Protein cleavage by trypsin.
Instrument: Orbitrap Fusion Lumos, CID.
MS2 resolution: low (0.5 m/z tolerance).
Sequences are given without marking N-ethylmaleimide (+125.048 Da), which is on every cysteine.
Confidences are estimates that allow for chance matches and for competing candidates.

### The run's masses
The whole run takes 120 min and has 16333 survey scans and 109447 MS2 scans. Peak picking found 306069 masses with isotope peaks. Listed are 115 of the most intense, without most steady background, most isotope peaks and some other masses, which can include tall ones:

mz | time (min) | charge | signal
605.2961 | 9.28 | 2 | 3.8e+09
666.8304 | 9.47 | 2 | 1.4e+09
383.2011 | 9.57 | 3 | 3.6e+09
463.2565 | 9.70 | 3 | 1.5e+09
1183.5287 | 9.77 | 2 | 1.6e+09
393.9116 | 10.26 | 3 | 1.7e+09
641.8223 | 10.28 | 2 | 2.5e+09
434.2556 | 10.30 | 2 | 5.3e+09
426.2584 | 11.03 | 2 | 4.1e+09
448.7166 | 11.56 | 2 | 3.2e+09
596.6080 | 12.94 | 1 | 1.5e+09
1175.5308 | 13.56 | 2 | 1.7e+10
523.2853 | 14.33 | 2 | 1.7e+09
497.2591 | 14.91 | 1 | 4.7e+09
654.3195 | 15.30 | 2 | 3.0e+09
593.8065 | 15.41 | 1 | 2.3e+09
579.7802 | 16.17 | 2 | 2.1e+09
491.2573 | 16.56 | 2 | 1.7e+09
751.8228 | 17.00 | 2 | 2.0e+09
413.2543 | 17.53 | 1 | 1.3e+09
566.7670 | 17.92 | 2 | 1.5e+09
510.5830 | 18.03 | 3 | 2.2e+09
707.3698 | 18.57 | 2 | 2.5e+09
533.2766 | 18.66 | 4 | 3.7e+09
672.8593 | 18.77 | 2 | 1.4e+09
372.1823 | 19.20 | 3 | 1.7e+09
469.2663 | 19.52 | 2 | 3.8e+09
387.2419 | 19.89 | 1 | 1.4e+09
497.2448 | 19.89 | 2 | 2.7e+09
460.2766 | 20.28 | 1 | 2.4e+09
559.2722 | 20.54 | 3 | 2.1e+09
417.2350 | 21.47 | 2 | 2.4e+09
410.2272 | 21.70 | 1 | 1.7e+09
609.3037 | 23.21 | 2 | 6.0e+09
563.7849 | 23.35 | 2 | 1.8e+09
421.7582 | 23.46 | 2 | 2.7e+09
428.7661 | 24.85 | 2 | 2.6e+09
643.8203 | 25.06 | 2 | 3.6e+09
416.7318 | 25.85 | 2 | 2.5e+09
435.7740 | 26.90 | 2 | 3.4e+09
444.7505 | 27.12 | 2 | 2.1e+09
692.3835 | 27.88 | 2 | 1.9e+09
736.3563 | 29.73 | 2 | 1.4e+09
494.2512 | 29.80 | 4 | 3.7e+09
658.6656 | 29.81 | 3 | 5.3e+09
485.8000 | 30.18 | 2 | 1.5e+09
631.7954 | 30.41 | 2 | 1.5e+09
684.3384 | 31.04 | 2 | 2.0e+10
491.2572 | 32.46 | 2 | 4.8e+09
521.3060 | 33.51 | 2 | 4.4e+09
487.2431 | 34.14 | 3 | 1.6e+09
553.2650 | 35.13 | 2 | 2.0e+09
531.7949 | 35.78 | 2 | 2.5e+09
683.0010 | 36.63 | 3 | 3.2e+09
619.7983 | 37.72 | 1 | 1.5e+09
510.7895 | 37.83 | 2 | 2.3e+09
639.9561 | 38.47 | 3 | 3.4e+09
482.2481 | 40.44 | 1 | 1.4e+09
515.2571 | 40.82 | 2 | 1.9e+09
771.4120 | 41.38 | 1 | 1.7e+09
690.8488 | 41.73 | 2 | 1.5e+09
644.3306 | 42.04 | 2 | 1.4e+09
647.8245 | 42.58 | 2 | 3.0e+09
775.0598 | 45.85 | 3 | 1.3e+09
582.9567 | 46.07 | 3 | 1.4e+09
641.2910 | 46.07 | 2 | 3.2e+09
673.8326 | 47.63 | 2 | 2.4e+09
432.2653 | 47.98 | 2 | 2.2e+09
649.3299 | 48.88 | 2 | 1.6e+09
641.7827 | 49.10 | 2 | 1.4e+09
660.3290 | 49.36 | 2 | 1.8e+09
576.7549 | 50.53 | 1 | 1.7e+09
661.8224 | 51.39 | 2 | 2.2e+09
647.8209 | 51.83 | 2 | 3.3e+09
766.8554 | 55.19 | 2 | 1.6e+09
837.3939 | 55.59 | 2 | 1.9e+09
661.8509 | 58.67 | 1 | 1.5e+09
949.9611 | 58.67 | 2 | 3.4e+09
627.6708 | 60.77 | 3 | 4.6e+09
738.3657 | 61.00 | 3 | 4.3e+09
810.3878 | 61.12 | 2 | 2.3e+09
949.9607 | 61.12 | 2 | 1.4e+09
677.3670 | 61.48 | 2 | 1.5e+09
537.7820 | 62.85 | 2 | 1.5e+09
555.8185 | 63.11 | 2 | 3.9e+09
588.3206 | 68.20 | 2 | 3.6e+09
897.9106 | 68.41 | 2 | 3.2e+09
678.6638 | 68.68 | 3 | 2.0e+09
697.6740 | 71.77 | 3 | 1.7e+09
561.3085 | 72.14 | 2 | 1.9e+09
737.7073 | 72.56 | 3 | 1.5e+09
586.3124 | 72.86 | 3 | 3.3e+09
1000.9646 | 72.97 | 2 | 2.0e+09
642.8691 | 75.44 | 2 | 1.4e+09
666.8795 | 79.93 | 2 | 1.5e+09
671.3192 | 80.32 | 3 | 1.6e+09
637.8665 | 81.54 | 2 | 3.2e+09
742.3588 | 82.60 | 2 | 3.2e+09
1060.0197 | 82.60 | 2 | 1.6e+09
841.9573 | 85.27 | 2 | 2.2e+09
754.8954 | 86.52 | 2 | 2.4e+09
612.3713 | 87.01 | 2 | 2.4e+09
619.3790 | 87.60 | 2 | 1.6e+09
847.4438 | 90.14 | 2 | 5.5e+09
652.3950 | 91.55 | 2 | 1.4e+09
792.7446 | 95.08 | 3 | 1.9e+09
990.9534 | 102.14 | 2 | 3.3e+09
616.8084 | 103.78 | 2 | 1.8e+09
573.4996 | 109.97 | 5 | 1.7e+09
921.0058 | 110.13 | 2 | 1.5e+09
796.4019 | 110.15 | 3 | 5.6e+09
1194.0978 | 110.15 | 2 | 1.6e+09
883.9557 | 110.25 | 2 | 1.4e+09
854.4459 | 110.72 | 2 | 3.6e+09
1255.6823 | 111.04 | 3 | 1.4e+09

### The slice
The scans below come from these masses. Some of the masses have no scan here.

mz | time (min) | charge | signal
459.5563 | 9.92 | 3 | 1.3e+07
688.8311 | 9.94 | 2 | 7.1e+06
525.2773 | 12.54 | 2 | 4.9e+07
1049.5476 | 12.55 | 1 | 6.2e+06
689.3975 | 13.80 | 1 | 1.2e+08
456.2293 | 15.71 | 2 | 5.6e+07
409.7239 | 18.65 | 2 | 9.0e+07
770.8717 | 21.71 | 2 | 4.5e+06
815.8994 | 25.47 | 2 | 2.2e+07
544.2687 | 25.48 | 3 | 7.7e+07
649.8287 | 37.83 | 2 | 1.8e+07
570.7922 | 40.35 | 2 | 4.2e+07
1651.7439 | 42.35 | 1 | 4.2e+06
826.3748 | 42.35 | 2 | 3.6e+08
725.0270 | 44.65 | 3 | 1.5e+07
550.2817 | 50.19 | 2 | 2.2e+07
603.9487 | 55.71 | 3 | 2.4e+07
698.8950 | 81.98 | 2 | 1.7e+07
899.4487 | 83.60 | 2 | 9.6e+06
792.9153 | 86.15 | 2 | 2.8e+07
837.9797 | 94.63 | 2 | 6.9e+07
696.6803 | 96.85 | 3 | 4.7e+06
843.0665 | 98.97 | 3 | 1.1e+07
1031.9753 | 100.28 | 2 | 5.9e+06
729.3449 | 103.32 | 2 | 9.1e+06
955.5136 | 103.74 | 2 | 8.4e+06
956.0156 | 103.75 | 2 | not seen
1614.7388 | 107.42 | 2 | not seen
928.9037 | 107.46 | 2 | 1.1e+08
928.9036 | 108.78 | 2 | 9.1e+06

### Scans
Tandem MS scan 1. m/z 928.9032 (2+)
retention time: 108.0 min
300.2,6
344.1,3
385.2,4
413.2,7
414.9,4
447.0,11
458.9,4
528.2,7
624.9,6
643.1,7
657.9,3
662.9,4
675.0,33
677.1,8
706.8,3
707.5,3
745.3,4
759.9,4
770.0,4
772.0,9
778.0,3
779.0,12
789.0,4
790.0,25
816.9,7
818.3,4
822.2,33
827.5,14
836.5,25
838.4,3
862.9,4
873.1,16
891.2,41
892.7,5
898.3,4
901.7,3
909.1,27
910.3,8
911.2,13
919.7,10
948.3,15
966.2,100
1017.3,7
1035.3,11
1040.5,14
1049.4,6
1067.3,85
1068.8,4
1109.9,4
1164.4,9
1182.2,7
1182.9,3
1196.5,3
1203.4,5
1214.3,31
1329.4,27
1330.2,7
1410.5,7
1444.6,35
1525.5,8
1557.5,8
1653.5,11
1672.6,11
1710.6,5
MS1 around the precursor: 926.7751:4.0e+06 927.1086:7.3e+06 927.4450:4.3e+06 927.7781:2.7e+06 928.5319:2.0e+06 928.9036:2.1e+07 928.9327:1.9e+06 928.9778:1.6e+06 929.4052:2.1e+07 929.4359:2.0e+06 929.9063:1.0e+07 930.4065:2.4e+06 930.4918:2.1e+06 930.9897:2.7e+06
First choice: AIDLDDFTGSFCDQGK (confidence 0.99)
Assigned peaks: 966.2 -> y8, 1067.3 -> y9, 891.2 -> b8, 1444.6 -> y12, 822.2 -> y6, 675.0 -> y5, 1214.3 -> y10, 1329.4 -> y11, 909.1 -> y7, 790.0 -> b7, 836.5 -> y14^2+, 873.1 -> b8-18, 948.3 -> b9, 779.0 -> y13^2+, 1653.5 -> b14, 1035.3 -> b10, 1672.6 -> y14, 447.0 -> y4, 919.7 -> precursor-18^2+, 1164.4 -> b11-18, 910.3 -> y7 isotope, 1557.5 -> y13, 1525.5 -> b13, 528.2 -> b5, 1330.2 -> y11 isotope, 643.1 -> b6, 1017.3 -> b10-18, 413.2 -> b4, 1410.5 -> b12, 1710.6 -> b15, 385.2 -> a4, 1196.5 -> y10-18

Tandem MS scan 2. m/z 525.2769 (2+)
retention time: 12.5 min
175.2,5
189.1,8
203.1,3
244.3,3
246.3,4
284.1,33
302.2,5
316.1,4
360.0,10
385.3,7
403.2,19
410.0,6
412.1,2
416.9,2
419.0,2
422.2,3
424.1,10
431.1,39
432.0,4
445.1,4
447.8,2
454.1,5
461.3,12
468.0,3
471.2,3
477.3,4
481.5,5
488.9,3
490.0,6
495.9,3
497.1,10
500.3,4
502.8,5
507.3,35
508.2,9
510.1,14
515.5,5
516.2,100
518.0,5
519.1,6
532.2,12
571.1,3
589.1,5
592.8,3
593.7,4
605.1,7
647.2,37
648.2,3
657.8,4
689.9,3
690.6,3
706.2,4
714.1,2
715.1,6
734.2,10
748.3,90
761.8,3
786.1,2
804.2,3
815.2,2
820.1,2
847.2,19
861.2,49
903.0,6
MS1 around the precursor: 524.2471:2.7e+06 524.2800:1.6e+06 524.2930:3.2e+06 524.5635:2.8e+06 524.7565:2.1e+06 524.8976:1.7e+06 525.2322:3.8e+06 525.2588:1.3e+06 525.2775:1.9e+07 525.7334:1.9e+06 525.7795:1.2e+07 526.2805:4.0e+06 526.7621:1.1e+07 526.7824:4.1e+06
First choice: STITDATNVK (confidence 0.99)
Assigned peaks: 516.2 -> precursor-18^2+, 748.3 -> y7, 861.2 -> y8, 431.1 -> y8^2+, 647.2 -> y6, 284.1 -> b3-18, 403.2 -> b4, 461.3 -> y4, 532.2 -> y5, 360.0 -> y3, 189.1 -> b2, 589.1 -> b6, 302.2 -> b3, 518.0 -> b5, 571.1 -> b6-18, 804.2 -> b8, 648.2 -> y6 isotope

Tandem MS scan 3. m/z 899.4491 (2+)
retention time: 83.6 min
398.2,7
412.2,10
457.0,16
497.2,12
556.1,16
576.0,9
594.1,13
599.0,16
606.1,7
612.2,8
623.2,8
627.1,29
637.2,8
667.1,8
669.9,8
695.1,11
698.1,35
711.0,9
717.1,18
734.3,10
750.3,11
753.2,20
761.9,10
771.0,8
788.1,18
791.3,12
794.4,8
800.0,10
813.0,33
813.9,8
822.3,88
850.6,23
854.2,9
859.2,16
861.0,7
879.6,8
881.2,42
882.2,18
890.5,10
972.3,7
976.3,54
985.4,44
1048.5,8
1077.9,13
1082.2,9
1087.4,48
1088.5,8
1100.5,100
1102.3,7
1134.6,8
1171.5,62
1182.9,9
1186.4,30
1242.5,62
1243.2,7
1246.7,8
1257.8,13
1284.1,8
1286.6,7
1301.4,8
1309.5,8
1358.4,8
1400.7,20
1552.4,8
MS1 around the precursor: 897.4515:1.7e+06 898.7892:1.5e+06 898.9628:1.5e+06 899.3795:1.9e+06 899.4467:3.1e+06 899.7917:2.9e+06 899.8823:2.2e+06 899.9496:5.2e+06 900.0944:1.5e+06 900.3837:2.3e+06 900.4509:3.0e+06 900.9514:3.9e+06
First choice: VVEEVAADYPEVVLEH (confidence 0.99)
Assigned peaks: 1100.5 -> y9, 822.3 -> y7, 1171.5 -> y10, 1242.5 -> y11, 976.3 -> b9, 985.4 -> y8, 698.1 -> b7, 627.1 -> b6, 556.1 -> b5, 457.0 -> b4, 497.2 -> y4, 791.3 -> y14-18^2+, 890.5 -> precursor-18^2+, 1301.4 -> b12, 398.2 -> y3

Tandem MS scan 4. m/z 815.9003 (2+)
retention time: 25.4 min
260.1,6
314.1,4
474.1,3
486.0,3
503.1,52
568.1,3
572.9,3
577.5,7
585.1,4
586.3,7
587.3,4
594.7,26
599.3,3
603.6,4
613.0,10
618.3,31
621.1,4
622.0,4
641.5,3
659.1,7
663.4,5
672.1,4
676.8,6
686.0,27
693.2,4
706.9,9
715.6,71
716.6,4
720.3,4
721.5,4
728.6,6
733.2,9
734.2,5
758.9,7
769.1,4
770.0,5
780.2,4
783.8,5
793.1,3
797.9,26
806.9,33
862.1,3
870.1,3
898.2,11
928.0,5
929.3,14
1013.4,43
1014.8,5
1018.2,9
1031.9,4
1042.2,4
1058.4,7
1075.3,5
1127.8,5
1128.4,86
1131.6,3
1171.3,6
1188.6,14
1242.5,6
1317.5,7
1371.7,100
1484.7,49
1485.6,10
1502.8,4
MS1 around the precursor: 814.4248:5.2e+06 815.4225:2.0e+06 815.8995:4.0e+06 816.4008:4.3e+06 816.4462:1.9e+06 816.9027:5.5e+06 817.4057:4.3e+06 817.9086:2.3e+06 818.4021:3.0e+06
First choice: AELEGIREDDNEIK (confidence 0.99)
Assigned peaks: 1371.7 -> b12, 1128.4 -> b10, 715.6 -> y12^2+, 503.1 -> y4, 1484.7 -> b13, 1013.4 -> b9, 806.9 -> precursor-18^2+, 618.3 -> y5, 686.0 -> b12^2+, 594.7 -> y10^2+, 1188.6 -> y10, 898.2 -> b8, 1485.6 -> b13 isotope, 613.0 -> b6, 733.2 -> y6, 706.9 -> y12-18^2+, 1018.2 -> y8, 1317.5 -> y11, 1242.5 -> b11, 260.1 -> y2, 734.2 -> y6 isotope, 769.1 -> b7, 780.2 -> y13^2+, 314.1 -> b3, 585.1 -> a6, 1131.6 -> y9

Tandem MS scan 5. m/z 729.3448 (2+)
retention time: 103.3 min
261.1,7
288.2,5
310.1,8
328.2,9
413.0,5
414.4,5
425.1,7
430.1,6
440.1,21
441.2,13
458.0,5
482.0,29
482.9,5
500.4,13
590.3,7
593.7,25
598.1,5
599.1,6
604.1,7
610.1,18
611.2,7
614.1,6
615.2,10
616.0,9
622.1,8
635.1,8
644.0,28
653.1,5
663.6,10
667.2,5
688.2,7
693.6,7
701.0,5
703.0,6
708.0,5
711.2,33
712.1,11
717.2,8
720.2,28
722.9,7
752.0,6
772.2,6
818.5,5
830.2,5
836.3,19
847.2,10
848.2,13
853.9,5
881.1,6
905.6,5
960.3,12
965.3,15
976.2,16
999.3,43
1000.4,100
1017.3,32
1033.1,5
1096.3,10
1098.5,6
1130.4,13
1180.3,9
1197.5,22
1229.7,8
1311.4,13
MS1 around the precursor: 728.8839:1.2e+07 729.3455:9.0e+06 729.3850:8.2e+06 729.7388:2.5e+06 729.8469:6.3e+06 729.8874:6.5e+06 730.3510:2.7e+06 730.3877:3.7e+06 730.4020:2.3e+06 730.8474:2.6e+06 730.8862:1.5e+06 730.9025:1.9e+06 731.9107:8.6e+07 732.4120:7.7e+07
First choice: METMEIIQGFMK (confidence 0.99)
Assigned peaks: 482.0 -> y4, 720.2 -> precursor-18^2+, 1197.5 -> y10, 836.3 -> y7, 610.1 -> y5, 976.2 -> b8, 965.3 -> y8, 848.2 -> b7, 1311.4 -> b11, 663.6 -> y11^2+, 1096.3 -> y9, 1180.3 -> b10, 622.1 -> b5, 717.2 -> b6-18, 425.1 -> y3, 611.2 -> y5 isotope, 604.1 -> b5-18, 599.1 -> y10^2+, 482.9 -> y4 isotope, 830.2 -> b7-18, 1033.1 -> b9

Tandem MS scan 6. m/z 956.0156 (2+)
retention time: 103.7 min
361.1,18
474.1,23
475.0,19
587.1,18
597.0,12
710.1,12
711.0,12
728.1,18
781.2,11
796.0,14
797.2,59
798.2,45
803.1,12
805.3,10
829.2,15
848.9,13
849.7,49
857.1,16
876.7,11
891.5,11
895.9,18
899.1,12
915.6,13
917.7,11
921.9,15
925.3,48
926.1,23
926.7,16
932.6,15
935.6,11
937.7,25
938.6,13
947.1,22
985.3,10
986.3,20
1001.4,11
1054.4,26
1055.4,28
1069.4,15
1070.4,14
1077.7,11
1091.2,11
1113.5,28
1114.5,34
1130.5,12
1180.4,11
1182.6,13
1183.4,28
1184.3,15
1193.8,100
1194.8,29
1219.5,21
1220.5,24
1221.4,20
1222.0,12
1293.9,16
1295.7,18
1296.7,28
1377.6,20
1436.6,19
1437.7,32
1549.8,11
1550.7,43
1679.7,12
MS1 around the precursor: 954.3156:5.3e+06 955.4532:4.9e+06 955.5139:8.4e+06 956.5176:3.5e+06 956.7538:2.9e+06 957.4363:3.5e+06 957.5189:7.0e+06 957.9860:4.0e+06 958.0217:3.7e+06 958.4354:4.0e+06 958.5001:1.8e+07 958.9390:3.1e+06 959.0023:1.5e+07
First choice: TADLDVLQEQPLLIEGR isolated at M+1 (confidence 0.99)
Assigned peaks: 797.2 -> y7, 925.3 -> y8, 1113.5 -> b10, 1054.4 -> y9, 474.1 -> y4, 1377.6 -> y12-17, 1436.6 -> b13, 587.1 -> y5 or a6, 1295.7 -> y11, 728.1 -> b7, 361.1 -> y3, 1182.6 -> y10, 1549.8 -> b14, 985.3 -> b9

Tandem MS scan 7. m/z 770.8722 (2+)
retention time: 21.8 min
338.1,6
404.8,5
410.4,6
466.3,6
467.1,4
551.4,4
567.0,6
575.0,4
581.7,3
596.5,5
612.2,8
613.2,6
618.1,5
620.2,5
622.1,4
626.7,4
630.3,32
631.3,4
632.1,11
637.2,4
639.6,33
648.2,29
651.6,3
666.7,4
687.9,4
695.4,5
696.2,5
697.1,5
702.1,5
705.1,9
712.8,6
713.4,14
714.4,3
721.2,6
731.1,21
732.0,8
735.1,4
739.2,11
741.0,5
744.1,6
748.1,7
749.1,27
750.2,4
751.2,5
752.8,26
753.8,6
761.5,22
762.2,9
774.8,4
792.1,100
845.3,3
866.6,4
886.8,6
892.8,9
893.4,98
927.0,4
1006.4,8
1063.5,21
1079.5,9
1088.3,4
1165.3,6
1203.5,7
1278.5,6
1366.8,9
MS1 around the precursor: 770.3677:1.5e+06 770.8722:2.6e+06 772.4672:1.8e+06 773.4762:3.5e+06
First choice: VYSQGITPQNDYR (confidence 0.99)
Assigned peaks: 792.1 -> y6, 893.4 -> y7, 639.6 -> y11^2+, 630.3 -> b6-18, 648.2 -> b6, 749.1 -> b7, 761.5 -> precursor-18^2+, 1063.5 -> y9, 1366.8 -> b12, 1006.4 -> y8, 1203.5 -> b11, 338.1 -> y2, 1278.5 -> y11, 567.0 -> y4, 750.2 -> b7 isotope, 1088.3 -> b10

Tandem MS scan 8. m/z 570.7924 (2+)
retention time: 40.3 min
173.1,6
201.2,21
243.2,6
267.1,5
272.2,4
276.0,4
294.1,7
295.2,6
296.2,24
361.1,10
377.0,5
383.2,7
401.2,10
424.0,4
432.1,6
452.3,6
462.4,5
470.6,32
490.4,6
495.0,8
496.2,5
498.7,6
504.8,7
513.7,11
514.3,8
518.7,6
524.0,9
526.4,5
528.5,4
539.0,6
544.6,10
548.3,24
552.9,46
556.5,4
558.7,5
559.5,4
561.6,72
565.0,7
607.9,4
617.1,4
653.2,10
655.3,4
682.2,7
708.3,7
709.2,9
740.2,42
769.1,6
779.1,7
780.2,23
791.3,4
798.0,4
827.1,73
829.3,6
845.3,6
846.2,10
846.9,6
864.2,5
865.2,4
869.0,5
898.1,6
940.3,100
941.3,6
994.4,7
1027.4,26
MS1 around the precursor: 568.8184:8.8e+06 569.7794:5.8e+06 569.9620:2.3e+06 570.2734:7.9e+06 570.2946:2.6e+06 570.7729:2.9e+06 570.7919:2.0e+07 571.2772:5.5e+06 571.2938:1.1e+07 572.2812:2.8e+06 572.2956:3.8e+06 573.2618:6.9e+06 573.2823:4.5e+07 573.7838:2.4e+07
First choice: ISLSSEFTEK (confidence 0.99)
Assigned peaks: 940.3 -> y8, 827.1 -> y7, 561.6 -> precursor-18^2+, 740.2 -> y6, 470.6 -> y8^2+, 1027.4 -> y9, 296.2 -> b3-18, 201.2 -> b2, 401.2 -> b4, 653.2 -> y5, 524.0 -> y4, 514.3 -> y9^2+, 383.2 -> b4-18, 994.4 -> b9, 941.3 -> y8 isotope, 173.1 -> a2, 377.0 -> y3, 276.0 -> y2

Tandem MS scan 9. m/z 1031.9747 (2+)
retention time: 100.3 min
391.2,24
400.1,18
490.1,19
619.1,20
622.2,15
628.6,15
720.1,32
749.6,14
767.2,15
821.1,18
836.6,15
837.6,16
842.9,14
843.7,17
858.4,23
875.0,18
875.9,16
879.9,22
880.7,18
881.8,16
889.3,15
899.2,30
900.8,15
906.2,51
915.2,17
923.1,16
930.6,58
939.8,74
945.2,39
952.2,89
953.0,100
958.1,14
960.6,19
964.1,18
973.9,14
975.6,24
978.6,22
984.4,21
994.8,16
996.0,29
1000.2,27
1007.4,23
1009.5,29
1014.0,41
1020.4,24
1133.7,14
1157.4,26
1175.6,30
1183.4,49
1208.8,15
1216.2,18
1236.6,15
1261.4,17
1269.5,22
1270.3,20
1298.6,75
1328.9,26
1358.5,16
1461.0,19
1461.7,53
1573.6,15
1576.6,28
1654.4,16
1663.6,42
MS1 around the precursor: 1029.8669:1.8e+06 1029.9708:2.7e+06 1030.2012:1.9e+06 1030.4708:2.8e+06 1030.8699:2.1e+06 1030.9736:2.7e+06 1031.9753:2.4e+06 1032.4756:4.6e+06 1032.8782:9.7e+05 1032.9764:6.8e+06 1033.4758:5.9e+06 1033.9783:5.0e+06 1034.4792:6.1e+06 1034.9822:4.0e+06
First choice: IASGASDYDYNWTEVLMK (confidence 0.99)
Assigned peaks: 1298.6 -> y10, 939.8 -> y16^2+, 1461.7 -> y11, 906.2 -> y7, 1183.4 -> y9, 1663.6 -> y13, 720.1 -> y6, 1576.6 -> y12, 1157.4 -> b11, 1020.4 -> y8, 975.6 -> y17^2+, 391.2 -> y3, 619.1 -> y5, 490.1 -> y4, 400.1 -> b5, 889.3 -> y7-17, 1573.6 -> b14

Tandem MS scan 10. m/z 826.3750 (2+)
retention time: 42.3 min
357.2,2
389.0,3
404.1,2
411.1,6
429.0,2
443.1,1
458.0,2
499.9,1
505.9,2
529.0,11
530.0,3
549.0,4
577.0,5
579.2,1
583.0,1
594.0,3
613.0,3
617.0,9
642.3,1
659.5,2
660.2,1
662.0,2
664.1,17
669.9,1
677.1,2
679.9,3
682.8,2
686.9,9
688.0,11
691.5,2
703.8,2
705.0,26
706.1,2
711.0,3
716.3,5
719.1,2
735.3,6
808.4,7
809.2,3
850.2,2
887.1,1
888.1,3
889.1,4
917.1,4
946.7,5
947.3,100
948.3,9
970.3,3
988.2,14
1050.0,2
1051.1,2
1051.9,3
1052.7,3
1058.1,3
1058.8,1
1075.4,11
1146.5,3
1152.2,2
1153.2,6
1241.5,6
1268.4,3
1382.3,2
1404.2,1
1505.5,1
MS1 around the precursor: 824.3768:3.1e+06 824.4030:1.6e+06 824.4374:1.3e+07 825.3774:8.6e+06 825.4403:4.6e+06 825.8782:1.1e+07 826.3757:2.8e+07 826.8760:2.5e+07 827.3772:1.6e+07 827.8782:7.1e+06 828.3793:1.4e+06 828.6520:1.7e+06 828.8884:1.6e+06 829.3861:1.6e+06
First choice: GYGCAQPDAPGVYTK (confidence 0.99)
Assigned peaks: 947.3 -> y9, 705.0 -> b6, 664.1 -> y6, 988.2 -> b9, 1075.4 -> y10, 688.0 -> b6-17 or y12^2+, 529.0 -> y10-18^2+, 948.3 -> y9 isotope, 1241.5 -> b12, 411.1 -> y3, 735.3 -> y7, 577.0 -> b5, 716.3 -> y13^2+, 549.0 -> a5, 917.1 -> b8, 1146.5 -> y11, 970.3 -> b9-18, 850.2 -> y8, 505.9 -> b4, 706.1 -> b6 isotope, 677.1 -> a6, 1505.5 -> b14

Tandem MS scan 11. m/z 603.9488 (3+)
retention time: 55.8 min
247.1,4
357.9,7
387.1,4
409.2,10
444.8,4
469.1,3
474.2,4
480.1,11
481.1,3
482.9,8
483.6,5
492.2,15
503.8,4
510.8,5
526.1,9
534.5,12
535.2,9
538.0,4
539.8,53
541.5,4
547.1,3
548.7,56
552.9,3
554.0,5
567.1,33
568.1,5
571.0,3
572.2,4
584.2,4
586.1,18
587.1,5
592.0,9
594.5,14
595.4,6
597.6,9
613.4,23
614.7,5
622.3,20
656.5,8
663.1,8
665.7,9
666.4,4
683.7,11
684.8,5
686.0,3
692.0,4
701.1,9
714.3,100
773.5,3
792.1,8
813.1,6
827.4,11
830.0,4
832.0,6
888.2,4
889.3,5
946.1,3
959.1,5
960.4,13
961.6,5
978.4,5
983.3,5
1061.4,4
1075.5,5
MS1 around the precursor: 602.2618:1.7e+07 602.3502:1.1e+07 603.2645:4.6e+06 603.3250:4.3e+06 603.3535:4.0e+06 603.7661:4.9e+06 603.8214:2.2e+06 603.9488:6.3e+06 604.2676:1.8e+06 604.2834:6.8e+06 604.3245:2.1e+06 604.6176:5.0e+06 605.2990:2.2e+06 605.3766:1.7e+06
First choice: ADHANTMNQLFSAYAR (confidence 0.90)
Assigned peaks: 714.3 -> y6, 548.7 -> b10^2+, 539.8 -> b10-18^2+, 567.1 -> y5, 613.4 -> b11-18^2+, 622.3 -> b11^2+, 492.2 -> b9^2+ or b5-17, 480.1 -> y4, 827.4 -> y7, 409.2 -> y3, 665.7 -> b12^2+, 701.1 -> b13^2+, 535.2 -> y9^2+, 592.0 -> y10-18^2+ or b6-18, 983.3 -> b9, 568.1 -> y5 isotope, 481.1 -> y4 isotope

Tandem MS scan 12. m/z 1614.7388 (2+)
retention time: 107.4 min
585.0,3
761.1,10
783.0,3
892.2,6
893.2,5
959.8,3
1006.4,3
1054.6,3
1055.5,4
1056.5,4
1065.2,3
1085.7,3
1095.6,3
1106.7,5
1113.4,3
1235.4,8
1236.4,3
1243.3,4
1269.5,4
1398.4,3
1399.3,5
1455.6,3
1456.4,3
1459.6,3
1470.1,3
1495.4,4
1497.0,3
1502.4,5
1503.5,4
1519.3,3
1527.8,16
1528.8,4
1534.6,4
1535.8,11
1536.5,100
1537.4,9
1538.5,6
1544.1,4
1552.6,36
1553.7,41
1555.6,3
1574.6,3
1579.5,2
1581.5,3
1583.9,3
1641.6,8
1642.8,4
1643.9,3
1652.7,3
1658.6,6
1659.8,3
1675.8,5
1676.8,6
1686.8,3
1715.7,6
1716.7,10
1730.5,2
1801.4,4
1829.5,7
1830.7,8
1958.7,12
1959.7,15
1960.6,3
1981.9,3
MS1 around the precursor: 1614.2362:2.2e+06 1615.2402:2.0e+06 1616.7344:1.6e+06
First choice: GVPGGQMNNTAEIENYPGYETIMGPELSMK isolated at M+1 (confidence 0.50) or GVPGGQMNNTAEIEN(+0.98)YPGYETIMGPELSMK (confidence 0.25) or GVPGGQMN(+0.98)NTAEIENYPGYETIMGPELSMK (confidence 0.05) or GVPGGQMNN(+0.98)TAEIENYPGYETIMGPELSMK (confidence 0.05) or other (confidence 0.15)
A deamidated peptide is hard to tell from a heavier isotope of the unmodified one.
Assigned peaks (top candidate): 1536.5 -> y28^2+, 1553.7 -> y14 isotope, 1552.6 -> y14, 1959.7 -> y17 isotope, 1958.7 -> y17, 761.1 -> y7, 1235.4 -> y11, 1658.6 -> b16-17, 1715.7 -> y15, 892.2 -> y8, 1534.6 -> y14-18, 1495.4 -> b15-17, 1269.5 -> b13, 1659.8 -> b16-17 isotope, 1236.4 -> y11 isotope, 1455.6 -> y13

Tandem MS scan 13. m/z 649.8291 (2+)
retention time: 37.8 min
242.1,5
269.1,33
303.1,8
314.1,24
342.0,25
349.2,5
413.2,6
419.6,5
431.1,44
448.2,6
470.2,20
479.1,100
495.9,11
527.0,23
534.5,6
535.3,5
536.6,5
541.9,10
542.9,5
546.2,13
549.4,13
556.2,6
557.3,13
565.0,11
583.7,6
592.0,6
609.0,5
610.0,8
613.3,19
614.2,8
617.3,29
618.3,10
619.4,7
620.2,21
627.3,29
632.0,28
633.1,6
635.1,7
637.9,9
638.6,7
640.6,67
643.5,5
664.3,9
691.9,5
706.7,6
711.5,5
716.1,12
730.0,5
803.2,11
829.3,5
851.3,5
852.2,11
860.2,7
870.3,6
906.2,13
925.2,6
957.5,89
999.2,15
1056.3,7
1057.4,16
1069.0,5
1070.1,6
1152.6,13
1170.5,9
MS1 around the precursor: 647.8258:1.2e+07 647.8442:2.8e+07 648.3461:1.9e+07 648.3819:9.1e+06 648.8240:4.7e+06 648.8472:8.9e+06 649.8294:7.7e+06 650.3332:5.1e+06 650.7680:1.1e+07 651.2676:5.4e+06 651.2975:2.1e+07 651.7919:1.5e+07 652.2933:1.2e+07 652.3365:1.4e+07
First choice: CIPGSVADQRK (confidence 0.99)
Assigned peaks: 479.1 -> y9^2+, 957.5 -> y9, 640.6 -> precursor-18^2+, 431.1 -> y3, 617.3 -> y5, 342.0 -> b2, 314.1 -> a2, 470.2 -> y9-18^2+, 546.2 -> y4, 1152.6 -> b10, 565.0 -> b5-18, 618.3 -> y5 isotope, 303.1 -> y2, 413.2 -> y3-18

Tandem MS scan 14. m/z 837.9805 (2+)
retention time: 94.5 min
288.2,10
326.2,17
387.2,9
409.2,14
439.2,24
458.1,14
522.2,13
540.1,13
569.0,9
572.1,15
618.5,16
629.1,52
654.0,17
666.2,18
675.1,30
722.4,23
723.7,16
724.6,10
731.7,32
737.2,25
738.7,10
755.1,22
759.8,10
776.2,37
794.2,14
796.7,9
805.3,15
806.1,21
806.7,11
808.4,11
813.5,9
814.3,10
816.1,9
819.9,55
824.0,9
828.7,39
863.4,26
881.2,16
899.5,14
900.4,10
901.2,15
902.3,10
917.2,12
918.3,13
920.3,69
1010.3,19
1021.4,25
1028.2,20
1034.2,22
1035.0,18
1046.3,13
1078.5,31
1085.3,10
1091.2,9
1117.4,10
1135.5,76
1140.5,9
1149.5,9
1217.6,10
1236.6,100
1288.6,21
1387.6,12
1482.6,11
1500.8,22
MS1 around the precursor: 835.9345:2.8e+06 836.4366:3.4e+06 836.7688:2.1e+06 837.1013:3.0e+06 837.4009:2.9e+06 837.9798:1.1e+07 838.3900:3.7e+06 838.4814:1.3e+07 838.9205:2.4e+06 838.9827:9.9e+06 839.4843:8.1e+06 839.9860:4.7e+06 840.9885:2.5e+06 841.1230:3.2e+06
First choice: VLLITGGTGSFGNAVLR (confidence 0.99)
Assigned peaks: 1236.6 -> y13, 1135.5 -> y12, 920.3 -> y9, 629.1 -> y6, 828.7 -> precursor-18^2+, 776.2 -> y7, 731.7 -> y15^2+, 1078.5 -> y11, 675.1 -> y14^2+, 863.4 -> y8, 1021.4 -> y10, 737.2 -> b8-18, 439.2 -> b4, 1500.8 -> b16, 1288.6 -> b14, 326.2 -> b3, 572.1 -> y5, 458.1 -> y4, 899.5 -> b10, 540.1 -> b5, 1046.3 -> b11, 522.2 -> b5-18, 1387.6 -> b15, 1482.6 -> b16-18, 1217.6 -> b13, 1117.4 -> y12-18, 900.4 -> b10 isotope, 288.2 -> y2, 387.2 -> y3

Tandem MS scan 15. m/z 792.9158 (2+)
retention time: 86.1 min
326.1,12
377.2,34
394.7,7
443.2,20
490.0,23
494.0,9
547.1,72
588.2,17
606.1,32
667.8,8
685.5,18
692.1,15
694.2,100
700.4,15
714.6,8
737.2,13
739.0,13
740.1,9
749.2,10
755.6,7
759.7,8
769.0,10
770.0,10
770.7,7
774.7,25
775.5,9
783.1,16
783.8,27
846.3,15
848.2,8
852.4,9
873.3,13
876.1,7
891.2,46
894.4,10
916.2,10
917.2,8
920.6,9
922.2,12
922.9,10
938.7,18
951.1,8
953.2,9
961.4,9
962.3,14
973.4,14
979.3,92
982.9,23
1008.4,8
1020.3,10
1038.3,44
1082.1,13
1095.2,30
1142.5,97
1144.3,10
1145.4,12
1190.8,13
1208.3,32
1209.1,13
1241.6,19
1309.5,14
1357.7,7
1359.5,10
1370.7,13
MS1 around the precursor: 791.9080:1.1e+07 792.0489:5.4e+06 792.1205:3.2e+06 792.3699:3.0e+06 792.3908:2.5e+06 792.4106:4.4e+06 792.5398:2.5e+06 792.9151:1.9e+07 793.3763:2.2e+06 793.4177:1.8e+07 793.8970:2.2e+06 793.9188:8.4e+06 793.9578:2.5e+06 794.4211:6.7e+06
First choice: ITEVYGEVFGLTTR (confidence 0.99)
Assigned peaks: 694.2 -> y6, 1142.5 -> y10, 979.3 -> y9, 547.1 -> y5, 891.2 -> b8, 1038.3 -> b9, 377.2 -> y3, 1208.3 -> b11, 606.1 -> b5, 1095.2 -> b10, 783.8 -> precursor-18^2+, 490.0 -> y4, 443.2 -> b4, 1241.6 -> y11, 588.2 -> b5-18, 962.3 -> y9-17, 1309.5 -> b12, 1370.7 -> y12, 873.3 -> b8-18, 922.2 -> y8, 326.1 -> b3-18, 1020.3 -> b9-18, 961.4 -> y9-18

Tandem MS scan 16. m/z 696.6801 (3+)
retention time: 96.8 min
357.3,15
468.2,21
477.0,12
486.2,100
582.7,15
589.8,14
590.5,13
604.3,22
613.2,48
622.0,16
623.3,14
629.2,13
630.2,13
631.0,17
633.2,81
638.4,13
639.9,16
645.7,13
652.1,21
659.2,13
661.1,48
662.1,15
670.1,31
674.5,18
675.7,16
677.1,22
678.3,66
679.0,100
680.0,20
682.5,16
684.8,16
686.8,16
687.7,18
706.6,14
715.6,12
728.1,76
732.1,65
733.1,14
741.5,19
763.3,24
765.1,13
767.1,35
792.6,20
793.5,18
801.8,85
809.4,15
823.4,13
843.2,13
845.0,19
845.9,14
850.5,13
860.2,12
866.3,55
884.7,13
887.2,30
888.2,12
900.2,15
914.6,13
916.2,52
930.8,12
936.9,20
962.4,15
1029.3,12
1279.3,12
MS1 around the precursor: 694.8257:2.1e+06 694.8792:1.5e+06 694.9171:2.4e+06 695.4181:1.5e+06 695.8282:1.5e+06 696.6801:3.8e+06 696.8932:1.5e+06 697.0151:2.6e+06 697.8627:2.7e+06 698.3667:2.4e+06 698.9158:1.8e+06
First choice: HGNEELSPESYLVFEPLK (confidence 0.99)
Assigned peaks: 679.0 -> b12^2+, 486.2 -> y4, 801.8 -> b14^2+, 633.2 -> y5, 728.1 -> b13^2+, 732.1 -> y6, 866.3 -> b15^2+, 613.2 -> y10^2+ or b11-18^2+, 661.1 -> y11^2+, 767.1 -> b7, 622.0 -> b11^2+, 962.4 -> b17-18^2+, 733.1 -> y6 isotope, 914.6 -> b16^2+

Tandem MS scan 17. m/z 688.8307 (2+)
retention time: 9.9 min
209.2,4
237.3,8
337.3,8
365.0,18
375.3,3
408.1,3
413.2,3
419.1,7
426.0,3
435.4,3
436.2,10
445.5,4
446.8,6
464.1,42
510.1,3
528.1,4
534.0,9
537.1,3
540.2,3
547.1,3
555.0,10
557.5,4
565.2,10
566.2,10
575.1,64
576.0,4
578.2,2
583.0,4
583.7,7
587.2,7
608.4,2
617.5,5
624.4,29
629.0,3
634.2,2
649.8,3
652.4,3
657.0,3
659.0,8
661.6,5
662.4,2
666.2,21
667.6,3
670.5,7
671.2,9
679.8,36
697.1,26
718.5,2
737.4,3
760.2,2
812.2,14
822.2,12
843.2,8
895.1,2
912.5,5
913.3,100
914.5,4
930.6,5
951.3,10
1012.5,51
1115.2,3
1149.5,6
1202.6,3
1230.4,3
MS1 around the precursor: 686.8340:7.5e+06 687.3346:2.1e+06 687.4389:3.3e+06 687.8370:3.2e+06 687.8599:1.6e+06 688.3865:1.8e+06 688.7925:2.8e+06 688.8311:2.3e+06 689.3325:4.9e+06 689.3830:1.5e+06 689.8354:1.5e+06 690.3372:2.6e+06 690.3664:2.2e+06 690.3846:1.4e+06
First choice: GAVHVTDYSNASR (confidence 0.99)
Assigned peaks: 913.3 -> y8, 575.1 -> y10^2+, 1012.5 -> y9, 464.1 -> b5, 679.8 -> precursor-18^2+, 697.1 -> y6, 365.0 -> b4, 812.2 -> y7, 565.2 -> b6, 436.2 -> a5, 534.0 -> y5, 843.2 -> b8, 1149.5 -> y10, 547.1 -> b6-18, 1230.4 -> y11-18

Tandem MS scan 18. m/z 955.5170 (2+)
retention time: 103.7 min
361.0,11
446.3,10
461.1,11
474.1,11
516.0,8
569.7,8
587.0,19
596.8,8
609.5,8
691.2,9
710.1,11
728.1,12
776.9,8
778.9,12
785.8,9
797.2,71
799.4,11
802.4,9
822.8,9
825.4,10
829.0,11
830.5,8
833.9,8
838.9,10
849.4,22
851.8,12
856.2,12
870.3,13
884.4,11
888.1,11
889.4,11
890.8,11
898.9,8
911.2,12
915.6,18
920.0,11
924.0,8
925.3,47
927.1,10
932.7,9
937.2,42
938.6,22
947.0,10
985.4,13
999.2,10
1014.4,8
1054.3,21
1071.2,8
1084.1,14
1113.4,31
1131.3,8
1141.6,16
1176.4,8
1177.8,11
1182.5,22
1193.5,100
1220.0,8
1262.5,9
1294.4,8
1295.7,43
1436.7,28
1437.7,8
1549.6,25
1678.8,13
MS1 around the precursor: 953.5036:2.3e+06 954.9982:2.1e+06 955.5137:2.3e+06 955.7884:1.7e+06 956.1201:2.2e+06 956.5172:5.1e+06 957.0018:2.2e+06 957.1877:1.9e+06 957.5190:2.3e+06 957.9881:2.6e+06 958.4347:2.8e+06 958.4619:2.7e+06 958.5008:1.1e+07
First choice: TADLDVLQEQPLLIEGR (confidence 0.99)
Assigned peaks: 1193.5 -> b11-17, 797.2 -> y7, 925.3 -> y8, 1295.7 -> y11, 1113.4 -> b10, 1436.7 -> b13, 1549.6 -> b14, 1182.5 -> y10, 1054.3 -> y9, 587.0 -> y5, 985.4 -> b9, 1678.8 -> b15, 728.1 -> b7, 856.2 -> b8, 710.1 -> b7-18, 474.1 -> y4, 361.0 -> y3, 1437.7 -> b13 isotope, 516.0 -> b5

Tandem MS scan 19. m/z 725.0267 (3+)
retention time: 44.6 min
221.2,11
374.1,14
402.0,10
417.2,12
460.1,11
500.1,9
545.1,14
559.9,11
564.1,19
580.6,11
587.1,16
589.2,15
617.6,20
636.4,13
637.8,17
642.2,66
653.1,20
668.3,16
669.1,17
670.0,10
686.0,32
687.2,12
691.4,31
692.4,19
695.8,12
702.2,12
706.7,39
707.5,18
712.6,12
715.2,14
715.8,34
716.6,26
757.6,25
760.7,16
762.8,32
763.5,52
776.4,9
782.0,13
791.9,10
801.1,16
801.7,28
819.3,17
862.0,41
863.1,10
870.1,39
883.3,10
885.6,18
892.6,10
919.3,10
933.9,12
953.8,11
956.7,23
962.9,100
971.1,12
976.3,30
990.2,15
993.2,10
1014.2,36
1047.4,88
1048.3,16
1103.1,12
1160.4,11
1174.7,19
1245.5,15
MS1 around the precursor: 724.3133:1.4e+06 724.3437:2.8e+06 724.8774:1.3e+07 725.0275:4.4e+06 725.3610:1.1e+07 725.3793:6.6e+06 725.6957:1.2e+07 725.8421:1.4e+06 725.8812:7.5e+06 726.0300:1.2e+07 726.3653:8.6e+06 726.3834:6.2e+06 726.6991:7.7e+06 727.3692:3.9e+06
First choice: TFGEHSVNVLLGHETYQNK (confidence 0.99)
Assigned peaks: 962.9 -> y17^2+, 870.1 -> y15^2+, 1014.2 -> b18^2+, 691.4 -> y18^3+, 976.3 -> y8, 801.7 -> y14^2+, 417.2 -> b4-18, 580.6 -> y15^3+, 221.2 -> a2, 919.3 -> y7

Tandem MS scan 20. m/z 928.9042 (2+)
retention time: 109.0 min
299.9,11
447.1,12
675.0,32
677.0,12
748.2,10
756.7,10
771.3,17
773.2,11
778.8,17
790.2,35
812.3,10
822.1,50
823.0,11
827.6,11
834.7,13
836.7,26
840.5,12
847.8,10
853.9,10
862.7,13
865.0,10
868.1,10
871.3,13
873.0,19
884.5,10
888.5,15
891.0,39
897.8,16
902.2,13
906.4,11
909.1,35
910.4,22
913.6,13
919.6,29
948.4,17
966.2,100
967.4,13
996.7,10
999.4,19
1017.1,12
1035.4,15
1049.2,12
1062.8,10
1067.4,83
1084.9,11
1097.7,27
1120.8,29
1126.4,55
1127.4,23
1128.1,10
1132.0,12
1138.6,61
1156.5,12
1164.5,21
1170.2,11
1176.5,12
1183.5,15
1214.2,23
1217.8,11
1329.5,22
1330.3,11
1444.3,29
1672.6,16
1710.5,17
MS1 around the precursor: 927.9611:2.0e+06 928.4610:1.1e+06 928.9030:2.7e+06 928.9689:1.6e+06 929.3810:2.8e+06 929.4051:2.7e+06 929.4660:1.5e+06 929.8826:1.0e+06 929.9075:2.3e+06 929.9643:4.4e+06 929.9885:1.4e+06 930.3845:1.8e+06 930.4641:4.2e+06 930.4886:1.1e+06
The same precursor as scan 1. Recurring here: that scan's y7, y8, y9, y10, y11, y12, y14 and y14^2+.
First choice: AIDLDDFTGSFCDQGK (confidence 0.99)
Assigned peaks: 966.2 -> y8, 1067.4 -> y9, 822.1 -> y6, 891.0 -> b8, 909.1 -> y7, 790.2 -> b7, 675.0 -> y5, 1444.3 -> y12, 919.6 -> precursor-18^2+, 836.7 -> y14^2+, 1214.2 -> y10, 1329.5 -> y11, 948.4 -> b9, 1710.5 -> b15, 1672.6 -> y14, 1035.4 -> b10, 967.4 -> y8 isotope, 1049.2 -> y9-18, 447.1 -> y4, 823.0 -> y6 isotope, 299.9 -> b3, 1330.3 -> y11 isotope

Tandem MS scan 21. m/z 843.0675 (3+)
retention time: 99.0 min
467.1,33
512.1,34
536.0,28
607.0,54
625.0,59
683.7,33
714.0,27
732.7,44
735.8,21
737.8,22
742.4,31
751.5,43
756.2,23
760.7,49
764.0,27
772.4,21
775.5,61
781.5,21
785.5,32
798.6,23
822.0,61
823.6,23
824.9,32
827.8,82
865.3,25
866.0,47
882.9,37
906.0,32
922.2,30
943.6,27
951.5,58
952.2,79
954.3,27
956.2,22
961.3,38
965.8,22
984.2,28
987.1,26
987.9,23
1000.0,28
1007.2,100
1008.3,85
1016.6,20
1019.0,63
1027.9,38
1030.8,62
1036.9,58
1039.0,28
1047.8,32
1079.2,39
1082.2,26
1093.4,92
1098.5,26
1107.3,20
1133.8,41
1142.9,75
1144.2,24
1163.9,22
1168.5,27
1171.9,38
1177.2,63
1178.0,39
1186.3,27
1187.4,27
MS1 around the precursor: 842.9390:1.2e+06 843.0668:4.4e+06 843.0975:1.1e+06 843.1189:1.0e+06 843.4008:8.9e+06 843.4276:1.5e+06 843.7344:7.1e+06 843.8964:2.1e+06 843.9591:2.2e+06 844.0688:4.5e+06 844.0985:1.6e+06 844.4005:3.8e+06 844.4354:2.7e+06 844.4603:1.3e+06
First choice: CHTSAPMWLSGSHPILGDGIVSH (confidence 0.99)
Assigned peaks: 1093.4 -> b20^2+, 952.2 -> y18^2+, 1142.9 -> b21^2+, 1030.8 -> y20^2+, 1036.9 -> b19^2+, 866.0 -> b15^2+, 512.1 -> y5, 467.1 -> b3

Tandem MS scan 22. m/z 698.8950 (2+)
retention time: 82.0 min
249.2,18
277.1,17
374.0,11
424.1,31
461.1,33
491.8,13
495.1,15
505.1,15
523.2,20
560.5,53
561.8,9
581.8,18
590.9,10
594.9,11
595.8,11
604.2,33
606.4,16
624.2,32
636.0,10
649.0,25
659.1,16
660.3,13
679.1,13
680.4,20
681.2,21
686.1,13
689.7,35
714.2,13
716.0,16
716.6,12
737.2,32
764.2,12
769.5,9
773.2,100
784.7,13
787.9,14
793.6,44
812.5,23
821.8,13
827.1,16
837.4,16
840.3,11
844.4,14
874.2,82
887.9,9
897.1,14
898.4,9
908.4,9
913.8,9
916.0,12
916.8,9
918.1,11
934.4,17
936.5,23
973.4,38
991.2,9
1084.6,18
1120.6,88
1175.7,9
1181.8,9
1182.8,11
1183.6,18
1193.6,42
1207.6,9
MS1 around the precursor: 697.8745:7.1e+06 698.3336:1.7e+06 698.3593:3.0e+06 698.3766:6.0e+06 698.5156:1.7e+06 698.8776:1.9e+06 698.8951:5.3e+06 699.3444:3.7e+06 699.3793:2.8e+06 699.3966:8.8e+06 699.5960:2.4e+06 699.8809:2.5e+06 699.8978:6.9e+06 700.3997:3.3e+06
First choice: YIFVTGGVVSGLGK (confidence 0.99)
Assigned peaks: 773.2 -> y9, 1120.6 -> y12, 874.2 -> y10, 560.5 -> y6 or y12^2+, 1193.6 -> b12, 973.4 -> y11, 689.7 -> precursor-18^2+, 461.1 -> y5, 624.2 -> b5, 424.1 -> b3, 936.5 -> b9, 681.2 -> b6, 523.2 -> b4, 249.2 -> a2, 277.1 -> b2, 837.4 -> b8, 659.1 -> y7, 495.1 -> a4, 505.1 -> b4-18, 374.0 -> y4, 1175.7 -> b12-18

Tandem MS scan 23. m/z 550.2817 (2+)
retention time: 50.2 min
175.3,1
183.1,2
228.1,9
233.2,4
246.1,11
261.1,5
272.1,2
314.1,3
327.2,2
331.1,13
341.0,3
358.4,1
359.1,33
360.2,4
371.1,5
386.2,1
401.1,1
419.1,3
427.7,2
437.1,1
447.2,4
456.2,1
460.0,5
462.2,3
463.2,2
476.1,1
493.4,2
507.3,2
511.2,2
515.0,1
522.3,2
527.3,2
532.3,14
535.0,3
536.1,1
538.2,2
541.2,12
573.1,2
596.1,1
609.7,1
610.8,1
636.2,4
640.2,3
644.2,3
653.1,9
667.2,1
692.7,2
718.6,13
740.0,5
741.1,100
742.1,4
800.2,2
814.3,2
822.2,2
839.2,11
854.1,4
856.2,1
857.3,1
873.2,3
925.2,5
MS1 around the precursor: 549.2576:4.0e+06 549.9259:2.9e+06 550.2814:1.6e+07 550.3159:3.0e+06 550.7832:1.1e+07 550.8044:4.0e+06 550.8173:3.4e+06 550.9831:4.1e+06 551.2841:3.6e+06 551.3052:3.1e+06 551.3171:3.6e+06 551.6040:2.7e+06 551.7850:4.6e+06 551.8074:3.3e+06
First choice: SSALPAICGR (confidence 0.99)
Assigned peaks: 741.1 -> y6, 359.1 -> b4, 331.1 -> a4, 541.2 -> precursor-18^2+, 246.1 -> b3, 228.1 -> b3-18, 371.1 -> y6^2+, 460.0 -> y3, 742.1 -> y6 isotope, 360.2 -> b4 isotope, 640.2 -> b7, 341.0 -> b4-18, 644.2 -> y5, 427.7 -> y7^2+

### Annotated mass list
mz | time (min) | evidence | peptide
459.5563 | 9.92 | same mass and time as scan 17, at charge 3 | GAVHVTDYSNASR
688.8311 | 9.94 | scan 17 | GAVHVTDYSNASR
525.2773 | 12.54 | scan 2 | STITDATNVK
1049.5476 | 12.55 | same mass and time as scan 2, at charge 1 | STITDATNVK
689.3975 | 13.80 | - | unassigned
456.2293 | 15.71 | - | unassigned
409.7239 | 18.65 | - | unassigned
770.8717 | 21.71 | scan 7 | VYSQGITPQNDYR
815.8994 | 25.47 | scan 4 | AELEGIREDDNEIK
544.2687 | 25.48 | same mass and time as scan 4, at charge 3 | AELEGIREDDNEIK
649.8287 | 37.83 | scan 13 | CIPGSVADQRK
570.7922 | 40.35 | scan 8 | ISLSSEFTEK
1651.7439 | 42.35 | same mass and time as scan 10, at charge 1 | GYGCAQPDAPGVYTK
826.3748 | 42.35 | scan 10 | GYGCAQPDAPGVYTK
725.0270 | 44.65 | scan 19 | TFGEHSVNVLLGHETYQNK
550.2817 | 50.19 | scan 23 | SSALPAICGR
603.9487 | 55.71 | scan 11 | ADHANTMNQLFSAYAR
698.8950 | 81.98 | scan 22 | YIFVTGGVVSGLGK
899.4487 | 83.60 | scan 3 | VVEEVAADYPEVVLEH
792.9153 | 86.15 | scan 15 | ITEVYGEVFGLTTR
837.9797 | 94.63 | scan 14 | VLLITGGTGSFGNAVLR
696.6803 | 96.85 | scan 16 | HGNEELSPESYLVFEPLK
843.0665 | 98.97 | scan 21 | CHTSAPMWLSGSHPILGDGIVSH
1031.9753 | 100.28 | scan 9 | IASGASDYDYNWTEVLMK
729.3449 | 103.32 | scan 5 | METMEIIQGFMK
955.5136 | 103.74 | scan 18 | TADLDVLQEQPLLIEGR
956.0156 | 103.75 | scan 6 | TADLDVLQEQPLLIEGR isolated at M+1
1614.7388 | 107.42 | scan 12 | GVPGGQMNNTAEIENYPGYETIMGPELSMK isolated at M+1 (uncertain)
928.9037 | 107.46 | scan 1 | AIDLDDFTGSFCDQGK
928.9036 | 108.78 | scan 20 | AIDLDDFTGSFCDQGK